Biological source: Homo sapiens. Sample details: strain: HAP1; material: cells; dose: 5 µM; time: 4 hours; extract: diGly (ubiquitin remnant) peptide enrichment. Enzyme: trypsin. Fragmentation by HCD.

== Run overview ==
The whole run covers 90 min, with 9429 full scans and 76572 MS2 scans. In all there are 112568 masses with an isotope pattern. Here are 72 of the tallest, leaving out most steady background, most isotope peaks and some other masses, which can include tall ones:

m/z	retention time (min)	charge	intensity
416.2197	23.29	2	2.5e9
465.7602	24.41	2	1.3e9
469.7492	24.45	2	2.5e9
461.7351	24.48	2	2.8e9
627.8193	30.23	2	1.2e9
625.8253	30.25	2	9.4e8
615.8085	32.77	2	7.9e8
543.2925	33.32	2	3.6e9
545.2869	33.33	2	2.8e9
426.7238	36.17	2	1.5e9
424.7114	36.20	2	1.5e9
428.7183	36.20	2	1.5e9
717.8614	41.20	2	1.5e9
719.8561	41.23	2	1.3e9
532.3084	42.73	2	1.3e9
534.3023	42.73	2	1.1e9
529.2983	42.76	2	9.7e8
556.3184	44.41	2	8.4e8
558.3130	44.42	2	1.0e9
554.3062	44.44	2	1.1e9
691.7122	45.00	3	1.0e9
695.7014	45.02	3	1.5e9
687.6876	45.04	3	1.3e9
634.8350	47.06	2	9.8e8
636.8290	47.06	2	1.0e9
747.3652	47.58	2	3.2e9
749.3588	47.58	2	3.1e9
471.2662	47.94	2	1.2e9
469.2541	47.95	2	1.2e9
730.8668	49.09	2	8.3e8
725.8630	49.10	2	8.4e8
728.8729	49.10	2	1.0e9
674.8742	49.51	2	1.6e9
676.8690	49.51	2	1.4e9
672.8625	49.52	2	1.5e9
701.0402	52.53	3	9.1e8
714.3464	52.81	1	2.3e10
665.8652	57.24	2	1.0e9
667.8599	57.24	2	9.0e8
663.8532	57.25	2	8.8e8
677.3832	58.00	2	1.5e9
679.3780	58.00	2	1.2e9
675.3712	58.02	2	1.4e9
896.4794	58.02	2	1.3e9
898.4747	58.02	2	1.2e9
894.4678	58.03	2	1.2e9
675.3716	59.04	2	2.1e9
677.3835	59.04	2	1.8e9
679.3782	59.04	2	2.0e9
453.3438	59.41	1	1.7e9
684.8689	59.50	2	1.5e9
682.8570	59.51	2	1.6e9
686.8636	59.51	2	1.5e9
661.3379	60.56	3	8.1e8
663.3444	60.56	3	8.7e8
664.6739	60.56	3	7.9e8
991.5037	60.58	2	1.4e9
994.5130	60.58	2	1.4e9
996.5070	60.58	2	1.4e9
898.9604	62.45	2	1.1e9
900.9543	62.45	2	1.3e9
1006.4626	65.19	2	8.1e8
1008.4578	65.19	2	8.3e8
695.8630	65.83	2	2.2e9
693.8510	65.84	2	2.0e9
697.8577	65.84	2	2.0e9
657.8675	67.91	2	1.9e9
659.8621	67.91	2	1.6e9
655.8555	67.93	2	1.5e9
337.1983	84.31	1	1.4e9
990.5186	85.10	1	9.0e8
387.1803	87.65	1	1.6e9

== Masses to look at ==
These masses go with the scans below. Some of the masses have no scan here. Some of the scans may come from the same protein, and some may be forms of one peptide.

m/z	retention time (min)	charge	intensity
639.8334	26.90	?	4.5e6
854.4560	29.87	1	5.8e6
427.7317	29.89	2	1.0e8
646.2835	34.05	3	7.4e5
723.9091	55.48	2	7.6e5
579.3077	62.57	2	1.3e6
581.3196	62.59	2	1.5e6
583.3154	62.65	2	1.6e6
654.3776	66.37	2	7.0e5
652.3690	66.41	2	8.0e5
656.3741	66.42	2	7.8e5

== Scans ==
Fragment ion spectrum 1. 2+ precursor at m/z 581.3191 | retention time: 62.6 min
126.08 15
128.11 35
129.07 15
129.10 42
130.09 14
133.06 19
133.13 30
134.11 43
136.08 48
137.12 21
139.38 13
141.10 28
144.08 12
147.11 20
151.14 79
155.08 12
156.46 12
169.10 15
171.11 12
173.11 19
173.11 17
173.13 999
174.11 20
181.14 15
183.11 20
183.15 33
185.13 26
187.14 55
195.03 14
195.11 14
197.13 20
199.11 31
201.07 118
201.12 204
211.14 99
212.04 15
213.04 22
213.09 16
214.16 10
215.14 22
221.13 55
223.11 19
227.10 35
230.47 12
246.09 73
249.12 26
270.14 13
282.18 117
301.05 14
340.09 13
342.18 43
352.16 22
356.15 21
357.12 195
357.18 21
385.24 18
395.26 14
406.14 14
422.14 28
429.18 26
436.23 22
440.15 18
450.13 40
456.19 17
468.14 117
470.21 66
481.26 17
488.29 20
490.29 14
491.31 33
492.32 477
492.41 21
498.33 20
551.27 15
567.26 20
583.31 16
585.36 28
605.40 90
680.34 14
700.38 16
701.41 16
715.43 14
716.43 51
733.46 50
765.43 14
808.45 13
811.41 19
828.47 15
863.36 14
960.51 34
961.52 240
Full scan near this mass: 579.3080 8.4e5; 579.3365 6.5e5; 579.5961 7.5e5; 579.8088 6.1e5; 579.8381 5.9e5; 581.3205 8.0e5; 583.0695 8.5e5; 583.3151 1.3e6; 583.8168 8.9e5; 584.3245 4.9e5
Labelled peaks:
| m/z | ion |
|---|---|
| 133.13 | y1-H2O+ |
| 134.11 | y1-NH3+ |
| 151.14 | y1+ |
| 173.13 | a2+ |
| 183.11 | b2-H2O+ |
| 183.15 | internal IP-CO |
| 201.12 | b2+ |
| 211.14 | internal IP |
| 282.18 | y2+ |
| 342.18 | internal PLM |
| 357.12 | internal C[+125.0477]Q |
| 395.26 | y3+ |
| 429.18 | b3+ |
| 470.21 | internal C[+125.0477]QI |
| 481.26 | y7++ |
| 492.32 | y4+ |
| 567.26 | internal C[+125.0477]QIP |
| 605.40 | y5+ |
| 716.43 | y6-NH3+ |
| 733.46 | y6+ |
| 961.52 | y7+ |
Proposed peptide: TVC[+125.0477]QIPLMK[+4.0251]
P(correct): 90%
Alternative assignments: none

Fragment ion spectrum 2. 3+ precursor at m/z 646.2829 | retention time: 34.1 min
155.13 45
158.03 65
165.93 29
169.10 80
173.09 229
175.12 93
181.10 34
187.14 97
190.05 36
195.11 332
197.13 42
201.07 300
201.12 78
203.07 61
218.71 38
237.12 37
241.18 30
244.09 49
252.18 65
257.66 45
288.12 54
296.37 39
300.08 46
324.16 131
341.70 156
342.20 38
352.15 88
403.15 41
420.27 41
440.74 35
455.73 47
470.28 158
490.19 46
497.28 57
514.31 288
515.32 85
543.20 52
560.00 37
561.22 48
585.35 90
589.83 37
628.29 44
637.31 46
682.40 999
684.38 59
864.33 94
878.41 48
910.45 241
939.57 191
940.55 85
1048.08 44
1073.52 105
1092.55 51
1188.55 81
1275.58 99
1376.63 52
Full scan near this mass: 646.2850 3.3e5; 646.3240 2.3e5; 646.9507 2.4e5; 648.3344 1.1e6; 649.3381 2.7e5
Labelled peaks:
| m/z | ion |
|---|---|
| 169.10 | internal PA |
| 173.09 | b2+ |
| 175.12 | y1+ |
| 203.07 | internal DS |
| 257.66 | y3++ |
| 288.12 | b3+ |
| 341.70 | y5++ |
| 403.15 | b4+ |
| 455.73 | y6++ |
| 490.19 | b5+ |
| 497.28 | y3-NH3+ |
| 514.31 | y3+ |
| 543.20 | b6-H2O+ |
| 561.22 | b6+ |
| 585.35 | y4+ |
| 682.40 | y5+ |
| 864.33 | b9+ |
| 910.45 | y6+ |
| 1073.52 | y7+ |
| 1188.55 | y8+ |
| 1275.58 | y9+ |
| 1376.63 | y10+ |
Proposed peptide: TADDSATSDYC[+125.0477]PAPK[+114.0429]R
P(correct): 90%
Alternative assignments: none

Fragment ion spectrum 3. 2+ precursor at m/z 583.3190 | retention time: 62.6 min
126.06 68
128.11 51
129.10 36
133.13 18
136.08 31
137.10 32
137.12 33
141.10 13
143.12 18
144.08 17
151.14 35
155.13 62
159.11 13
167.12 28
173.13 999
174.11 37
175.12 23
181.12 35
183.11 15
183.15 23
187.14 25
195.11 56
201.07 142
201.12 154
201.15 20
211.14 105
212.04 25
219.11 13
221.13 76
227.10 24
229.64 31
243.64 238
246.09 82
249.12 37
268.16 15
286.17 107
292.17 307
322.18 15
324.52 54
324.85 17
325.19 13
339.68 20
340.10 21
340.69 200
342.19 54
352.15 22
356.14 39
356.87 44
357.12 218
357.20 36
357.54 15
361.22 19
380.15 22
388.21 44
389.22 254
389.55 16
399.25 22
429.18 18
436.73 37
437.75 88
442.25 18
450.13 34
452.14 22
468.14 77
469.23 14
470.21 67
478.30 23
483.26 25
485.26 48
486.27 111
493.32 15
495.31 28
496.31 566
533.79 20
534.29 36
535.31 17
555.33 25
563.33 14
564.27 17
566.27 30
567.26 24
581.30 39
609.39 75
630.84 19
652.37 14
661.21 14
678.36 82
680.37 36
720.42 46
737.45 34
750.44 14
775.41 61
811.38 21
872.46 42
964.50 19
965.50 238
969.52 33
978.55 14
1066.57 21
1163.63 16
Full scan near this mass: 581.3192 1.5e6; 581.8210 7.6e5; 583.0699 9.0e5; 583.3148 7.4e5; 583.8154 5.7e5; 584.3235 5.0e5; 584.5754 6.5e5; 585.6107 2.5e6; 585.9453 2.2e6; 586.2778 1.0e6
Relative to scan 1, the neutral mass is about 4.00 Da heavier. The peaks in common include scan 1's b2+ and b3+. Shifted by that mass: that scan's y3+ to 399.25, y4+ to 496.31, y5+ to 609.39, y6+ to 737.45, y7+ to 965.50.
Labelled peaks:
| m/z | ion |
|---|---|
| 137.12 | y1-H2O+ |
| 155.13 | y1+ |
| 173.13 | a2+ |
| 183.11 | b2-H2O+ |
| 201.12 | b2+ |
| 268.16 | y2-H2O+ |
| 286.17 | y2+ |
| 342.19 | internal PLM |
| 399.25 | y3+ |
| 429.18 | b3+ |
| 470.21 | internal C[+125.0477]QI |
| 478.30 | y4-H2O+ |
| 483.26 | y7++ |
| 496.31 | y4+ |
| 567.26 | internal C[+125.0477]QIP |
| 609.39 | y5+ |
| 720.42 | y6-NH3+ |
| 737.45 | y6+ |
| 965.50 | y7+ |
Proposed peptide: TVC[+125.0477]QIPLMK[+8.0142]
P(correct): 85%
Alternative assignments: none

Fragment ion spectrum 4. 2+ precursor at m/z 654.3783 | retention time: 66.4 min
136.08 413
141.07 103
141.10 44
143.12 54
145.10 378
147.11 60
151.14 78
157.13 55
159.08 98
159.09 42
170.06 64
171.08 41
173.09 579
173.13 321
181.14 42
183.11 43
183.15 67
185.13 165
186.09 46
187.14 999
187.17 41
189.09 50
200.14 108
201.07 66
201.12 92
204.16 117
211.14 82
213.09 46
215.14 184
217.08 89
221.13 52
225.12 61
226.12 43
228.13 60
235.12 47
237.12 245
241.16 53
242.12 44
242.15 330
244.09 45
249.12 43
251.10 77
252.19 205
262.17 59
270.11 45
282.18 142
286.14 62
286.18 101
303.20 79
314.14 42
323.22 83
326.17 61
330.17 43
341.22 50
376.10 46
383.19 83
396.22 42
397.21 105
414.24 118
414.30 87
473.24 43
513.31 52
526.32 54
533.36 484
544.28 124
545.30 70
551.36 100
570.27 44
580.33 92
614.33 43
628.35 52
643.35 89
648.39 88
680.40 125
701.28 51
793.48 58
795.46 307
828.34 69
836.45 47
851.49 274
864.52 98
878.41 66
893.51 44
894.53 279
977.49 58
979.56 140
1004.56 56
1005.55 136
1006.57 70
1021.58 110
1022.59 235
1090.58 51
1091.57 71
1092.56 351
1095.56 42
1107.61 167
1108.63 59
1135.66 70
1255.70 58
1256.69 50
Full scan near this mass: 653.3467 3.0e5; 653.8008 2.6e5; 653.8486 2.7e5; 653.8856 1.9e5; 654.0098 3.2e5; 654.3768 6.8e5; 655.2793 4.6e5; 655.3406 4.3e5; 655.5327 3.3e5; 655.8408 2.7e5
Labelled peaks:
| m/z | ion |
|---|---|
| 145.10 | a2+ |
| 173.09 | b2+ |
| 252.19 | y2+ |
| 282.18 | internal PLA |
| 286.18 | b3+ |
| 323.22 | y3+ |
| 326.17 | internal DPL |
| 341.22 | internal LQV |
| 396.22 | b4-H2O+ |
| 397.21 | b4-NH3+ |
| 414.24 | b4+ |
| 414.30 | internal PLAK(+4.03) |
| 473.24 | internal FDPL |
| 513.31 | b5+ |
| 533.36 | y5+ |
| 643.35 | b6-NH3+ |
| 648.39 | y6+ |
| 795.46 | y7+ |
| 894.53 | y8+ |
| 1005.55 | y9-NH3+ |
| 1022.59 | y9+ |
| 1135.66 | y10+ |
Proposed peptide: TALQVFDPLAK(+4.03)T
P(correct): 99%
Alternative assignments: none

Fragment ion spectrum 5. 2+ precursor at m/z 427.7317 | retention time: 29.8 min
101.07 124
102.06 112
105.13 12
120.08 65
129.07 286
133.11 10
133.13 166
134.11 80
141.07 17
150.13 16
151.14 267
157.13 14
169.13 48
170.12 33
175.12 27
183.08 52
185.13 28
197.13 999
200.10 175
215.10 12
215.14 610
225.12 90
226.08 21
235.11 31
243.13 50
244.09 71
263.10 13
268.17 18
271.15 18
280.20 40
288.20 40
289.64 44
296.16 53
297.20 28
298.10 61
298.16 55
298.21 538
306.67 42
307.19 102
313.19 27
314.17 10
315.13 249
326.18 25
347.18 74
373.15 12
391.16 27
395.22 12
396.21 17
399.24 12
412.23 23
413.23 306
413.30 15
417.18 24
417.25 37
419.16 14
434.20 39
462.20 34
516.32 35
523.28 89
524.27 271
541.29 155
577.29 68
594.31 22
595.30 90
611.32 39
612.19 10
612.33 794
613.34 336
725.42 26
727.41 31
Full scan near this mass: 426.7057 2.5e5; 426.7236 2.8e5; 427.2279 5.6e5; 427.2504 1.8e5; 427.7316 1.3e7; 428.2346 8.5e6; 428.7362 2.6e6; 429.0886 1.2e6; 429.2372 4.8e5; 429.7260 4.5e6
Labelled peaks:
| m/z | ion |
|---|---|
| 101.07 | Imm-Q |
| 102.06 | a1+ |
| 120.08 | Imm-F |
| 133.13 | y1-H2O+ |
| 134.11 | y1-NH3+ |
| 151.14 | y1+ |
| 157.13 | internal IA-CO |
| 185.13 | internal IA |
| 200.10 | internal AQ |
| 215.14 | a2+ |
| 225.12 | b2-H2O+ |
| 235.11 | internal DF-CO |
| 243.13 | b2+ |
| 244.09 | internal QD |
| 263.10 | internal DF |
| 271.15 | y4++ |
| 280.20 | y2-H2O+ |
| 296.16 | b3-H2O+ |
| 298.16 | y5-NH3++ |
| 298.21 | y2+ |
| 306.67 | y5++ |
| 313.19 | internal IAQ |
| 314.17 | b3+ |
| 315.13 | internal AQD |
| 391.16 | internal QDF |
| 395.22 | y3-H2O+ |
| 396.21 | y3-NH3+ |
| 413.23 | y3+ |
| 462.20 | internal AQDF |
| 523.28 | y4-H2O+ |
| 524.27 | y4-NH3+ |
| 541.29 | y4+ |
| 594.31 | y5-H2O+ |
| 595.30 | y5-NH3+ |
| 612.33 | y5+ |
| 725.42 | y6+ |
Proposed peptide: EIAQDFK(+4.03)
P(correct): 99%
Alternative assignments: none

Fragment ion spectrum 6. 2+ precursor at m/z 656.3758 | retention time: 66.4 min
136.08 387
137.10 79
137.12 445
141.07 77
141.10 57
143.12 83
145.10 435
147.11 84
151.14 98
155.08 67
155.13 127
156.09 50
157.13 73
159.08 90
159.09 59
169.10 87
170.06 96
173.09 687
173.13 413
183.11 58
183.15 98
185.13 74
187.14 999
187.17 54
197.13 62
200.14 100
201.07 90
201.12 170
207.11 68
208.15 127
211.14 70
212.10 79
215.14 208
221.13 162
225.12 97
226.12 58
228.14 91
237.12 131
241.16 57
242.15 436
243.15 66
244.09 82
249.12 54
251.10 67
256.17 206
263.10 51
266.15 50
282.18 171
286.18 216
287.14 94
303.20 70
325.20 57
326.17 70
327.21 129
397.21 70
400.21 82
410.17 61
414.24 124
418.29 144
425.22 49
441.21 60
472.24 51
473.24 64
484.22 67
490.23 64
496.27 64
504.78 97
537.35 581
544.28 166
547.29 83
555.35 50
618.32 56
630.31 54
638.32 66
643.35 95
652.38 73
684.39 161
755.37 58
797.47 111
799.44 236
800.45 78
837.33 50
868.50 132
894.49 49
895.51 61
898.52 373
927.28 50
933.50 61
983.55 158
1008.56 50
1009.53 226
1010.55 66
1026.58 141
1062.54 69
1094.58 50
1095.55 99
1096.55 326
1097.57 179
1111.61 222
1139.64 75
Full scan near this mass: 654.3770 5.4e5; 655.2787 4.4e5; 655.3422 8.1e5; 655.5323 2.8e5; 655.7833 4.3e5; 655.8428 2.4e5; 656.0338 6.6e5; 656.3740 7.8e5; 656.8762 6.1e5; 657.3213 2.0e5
Relative to scan 4, the neutral mass is about 4.00 Da heavier. Shared peaks include scan 4's b2+, b3+ and b4+. Moved by the same mass: scan 4's y2+ to 256.17, y3+ to 327.21, y5+ to 537.35, y6+ to 652.38, y7+ to 799.44.
Labelled peaks:
| m/z | ion |
|---|---|
| 145.10 | a2+ |
| 155.08 | b2-H2O+ |
| 173.09 | b2+ |
| 256.17 | y2+ |
| 282.18 | internal PLA |
| 286.18 | b3+ |
| 326.17 | internal DPL |
| 327.21 | y3+ |
| 397.21 | b4-NH3+ |
| 414.24 | b4+ |
| 418.29 | internal PLAK(+8.01) |
| 496.27 | b5-NH3+ |
| 504.78 | y9-H2O++ |
| 537.35 | y5+ |
| 643.35 | b6-NH3+ |
| 652.38 | y6+ |
| 799.44 | y7+ |
| 898.52 | y8+ |
| 1008.56 | y9-H2O+ |
| 1009.53 | y9-NH3+ |
| 1026.58 | y9+ |
| 1139.64 | y10+ |
Proposed peptide: TALQVFDPLAK(+8.01)T
P(correct): 99%
Alternative assignments: none

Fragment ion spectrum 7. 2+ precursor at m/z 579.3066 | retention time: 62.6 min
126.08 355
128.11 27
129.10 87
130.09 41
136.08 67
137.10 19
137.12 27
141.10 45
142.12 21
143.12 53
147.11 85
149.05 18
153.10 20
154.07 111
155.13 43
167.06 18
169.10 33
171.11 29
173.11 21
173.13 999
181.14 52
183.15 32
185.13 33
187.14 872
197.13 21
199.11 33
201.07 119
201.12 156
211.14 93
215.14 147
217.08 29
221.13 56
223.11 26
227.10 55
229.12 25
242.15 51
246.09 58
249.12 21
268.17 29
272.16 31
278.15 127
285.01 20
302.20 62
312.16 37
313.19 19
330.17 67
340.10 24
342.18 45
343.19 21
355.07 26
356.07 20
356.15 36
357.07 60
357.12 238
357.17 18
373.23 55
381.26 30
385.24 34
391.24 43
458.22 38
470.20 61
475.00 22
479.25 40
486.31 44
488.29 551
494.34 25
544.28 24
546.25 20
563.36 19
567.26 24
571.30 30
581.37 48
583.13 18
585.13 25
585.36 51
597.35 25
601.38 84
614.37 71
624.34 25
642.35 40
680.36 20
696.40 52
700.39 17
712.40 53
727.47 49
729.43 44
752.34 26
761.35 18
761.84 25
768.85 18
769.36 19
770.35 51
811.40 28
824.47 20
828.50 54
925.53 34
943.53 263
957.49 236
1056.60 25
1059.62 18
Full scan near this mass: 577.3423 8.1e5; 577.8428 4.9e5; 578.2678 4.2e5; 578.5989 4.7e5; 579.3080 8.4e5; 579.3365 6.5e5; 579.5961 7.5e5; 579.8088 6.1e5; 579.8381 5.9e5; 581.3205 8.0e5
Compared with scan 1, this peptide measures about 4.03 Da lighter. Recurring here: scan 1's b2+. Shifted by that mass: scan 1's y1+ to 147.11, y2+ to 278.15, y3+ to 391.24, y4+ to 488.29, y5+ to 601.38.
Labelled peaks:
| m/z | ion |
|---|---|
| 129.10 | y1-H2O+ |
| 130.09 | y1-NH3+ |
| 147.11 | y1+ |
| 173.13 | a2+ |
| 201.12 | b2+ |
| 278.15 | y2+ |
| 342.18 | internal PLM |
| 391.24 | y3+ |
| 470.20 | internal C[+125.0477]QI |
| 479.25 | y7++ |
| 488.29 | y4+ |
| 601.38 | y5+ |
| 712.40 | y6-NH3+ |
| 729.43 | y6+ |
| 957.49 | y7+ |
Proposed peptide: TVC[+125.0477]QIPLMK
P(correct): 90%
Alternative assignments: none

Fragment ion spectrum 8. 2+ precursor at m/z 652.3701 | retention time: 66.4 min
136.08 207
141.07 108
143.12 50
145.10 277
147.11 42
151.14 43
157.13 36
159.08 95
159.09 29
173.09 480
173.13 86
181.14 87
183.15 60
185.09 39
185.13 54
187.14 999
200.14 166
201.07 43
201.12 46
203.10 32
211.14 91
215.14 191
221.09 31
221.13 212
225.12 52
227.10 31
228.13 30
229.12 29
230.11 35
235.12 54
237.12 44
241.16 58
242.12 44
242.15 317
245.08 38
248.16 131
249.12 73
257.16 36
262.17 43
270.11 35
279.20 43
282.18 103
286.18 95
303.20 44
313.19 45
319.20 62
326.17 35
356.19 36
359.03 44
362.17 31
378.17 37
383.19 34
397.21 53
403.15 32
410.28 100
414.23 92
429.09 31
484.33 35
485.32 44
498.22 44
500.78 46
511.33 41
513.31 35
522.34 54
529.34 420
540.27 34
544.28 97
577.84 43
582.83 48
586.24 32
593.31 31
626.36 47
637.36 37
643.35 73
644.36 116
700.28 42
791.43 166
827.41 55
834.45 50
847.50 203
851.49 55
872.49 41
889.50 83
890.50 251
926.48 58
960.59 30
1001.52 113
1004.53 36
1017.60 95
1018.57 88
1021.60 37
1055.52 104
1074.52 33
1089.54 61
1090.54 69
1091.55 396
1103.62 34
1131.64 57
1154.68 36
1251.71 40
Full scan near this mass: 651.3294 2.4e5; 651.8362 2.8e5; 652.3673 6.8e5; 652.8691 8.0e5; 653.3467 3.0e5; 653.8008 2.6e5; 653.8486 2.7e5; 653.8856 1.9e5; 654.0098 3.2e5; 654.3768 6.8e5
Relative to scan 4, this peptide measures about 4.02 Da lighter. The peaks in common include that scan's b2+, b3+, b4+ and b5+. Moved by the same mass: scan 4's y5+ to 529.34, y6+ to 644.36, y7+ to 791.43, y8+ to 890.50, y9+ to 1018.57.
Labelled peaks:
| m/z | ion |
|---|---|
| 145.10 | a2+ |
| 173.09 | b2+ |
| 248.16 | y2+ |
| 282.18 | internal PLA |
| 286.18 | b3+ |
| 313.19 | internal ALQ |
| 319.20 | y3+ |
| 326.17 | internal DPL |
| 362.17 | internal VFD |
| 397.21 | b4-NH3+ |
| 410.28 | internal PLAK |
| 414.23 | b4+ |
| 500.78 | y9-H2O++ |
| 511.33 | y5-H2O+ |
| 513.31 | b5+ |
| 529.34 | y5+ |
| 643.35 | b6-NH3+ |
| 644.36 | y6+ |
| 791.43 | y7+ |
| 872.49 | y8-H2O+ |
| 890.50 | y8+ |
| 1018.57 | y9+ |
| 1131.64 | y10+ |
Proposed peptide: TALQVFDPLAKT
P(correct): 99%
Alternative assignments: none

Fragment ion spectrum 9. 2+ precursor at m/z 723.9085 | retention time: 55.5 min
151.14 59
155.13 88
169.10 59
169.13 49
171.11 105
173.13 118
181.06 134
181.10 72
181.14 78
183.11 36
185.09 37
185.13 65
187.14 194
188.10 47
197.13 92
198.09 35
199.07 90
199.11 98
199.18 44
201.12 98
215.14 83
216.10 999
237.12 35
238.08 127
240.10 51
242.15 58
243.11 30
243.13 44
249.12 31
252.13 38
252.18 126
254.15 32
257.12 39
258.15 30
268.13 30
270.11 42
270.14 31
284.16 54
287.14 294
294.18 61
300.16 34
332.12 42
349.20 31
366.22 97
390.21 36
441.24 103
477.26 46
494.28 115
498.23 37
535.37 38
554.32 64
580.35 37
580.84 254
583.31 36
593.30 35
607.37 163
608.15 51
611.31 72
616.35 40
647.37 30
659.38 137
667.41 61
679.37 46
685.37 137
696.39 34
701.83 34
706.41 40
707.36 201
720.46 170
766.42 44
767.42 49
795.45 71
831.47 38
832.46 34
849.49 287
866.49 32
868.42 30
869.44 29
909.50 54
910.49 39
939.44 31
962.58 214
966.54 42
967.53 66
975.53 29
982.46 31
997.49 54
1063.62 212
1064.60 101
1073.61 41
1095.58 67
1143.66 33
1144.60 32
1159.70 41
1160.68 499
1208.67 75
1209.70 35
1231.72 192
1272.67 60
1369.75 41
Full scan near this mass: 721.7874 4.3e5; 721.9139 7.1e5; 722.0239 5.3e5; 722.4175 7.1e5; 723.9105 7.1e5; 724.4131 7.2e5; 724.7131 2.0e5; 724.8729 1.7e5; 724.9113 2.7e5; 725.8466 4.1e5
Labelled peaks:
| m/z | ion |
|---|---|
| 155.13 | y1+ |
| 169.10 | internal AP |
| 171.11 | internal PT-CO |
| 181.10 | internal PT-H2O |
| 187.14 | internal TL-CO |
| 188.10 | a2+ |
| 197.13 | internal TL-H2O |
| 198.09 | b2-H2O+ |
| 199.07 | b2-NH3+ |
| 199.11 | internal PT |
| 215.14 | internal TL |
| 216.10 | b2+ |
| 242.15 | internal LQ |
| 243.11 | internal QN |
| 243.13 | internal LE |
| 252.13 | internal APT-H2O |
| 252.18 | y2+ |
| 270.11 | b3-NH3+ |
| 270.14 | internal APT |
| 287.14 | b3+ |
| 349.20 | y3-NH3+ |
| 366.22 | y3+ |
| 441.24 | internal PTLE |
| 477.26 | y4-NH3+ |
| 494.28 | y4+ |
| 554.32 | internal PTLEL |
| 580.84 | y10++ |
| 607.37 | y5+ |
| 616.35 | y11++ |
| 720.46 | y6+ |
| 831.47 | y7-H2O+ |
| 832.46 | y7-NH3+ |
| 849.49 | y7+ |
| 962.58 | y8+ |
| 1063.62 | y9+ |
| 1143.66 | y10-NH3+ |
| 1160.68 | y10+ |
| 1231.72 | y11+ |
Proposed peptide: SQAPTLELLQNPK(+8.01)
P(correct): 99%
Alternative assignments: none

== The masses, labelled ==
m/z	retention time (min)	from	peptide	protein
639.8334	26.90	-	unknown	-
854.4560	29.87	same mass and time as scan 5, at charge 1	EIAQDFK(+4.03)	H3-3A (or a close relative)
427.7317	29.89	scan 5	EIAQDFK(+4.03)	H3-3A (or a close relative)
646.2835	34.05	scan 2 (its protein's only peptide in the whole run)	TADDSATSDYC[+125.0477]PAPK[+114.0429]R	DNMT3B (rests on one peptide)
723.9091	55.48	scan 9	SQAPTLELLQNPK(+8.01)	TRIM4
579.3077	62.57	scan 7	TVC[+125.0477]QIPLMK	TRIM4
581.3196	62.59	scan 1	TVC[+125.0477]QIPLMK[+4.0251]	TRIM4
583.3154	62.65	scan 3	TVC[+125.0477]QIPLMK[+8.0142]	TRIM4
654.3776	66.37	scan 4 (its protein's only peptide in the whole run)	TALQVFDPLAK(+4.03)T	SYNJ2 (rests on one peptide)
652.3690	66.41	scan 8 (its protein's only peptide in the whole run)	TALQVFDPLAKT	SYNJ2 (rests on one peptide)
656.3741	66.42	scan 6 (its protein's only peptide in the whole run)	TALQVFDPLAK(+8.01)T	SYNJ2 (rests on one peptide)

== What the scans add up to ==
- Scans 1, 3, 7 and 9: 2 peptides of E3 ubiquitin-protein ligase TRIM4 (TRIM4, Q9C037). These scans cover residues 257-269 and 291-299 of its 500 residues.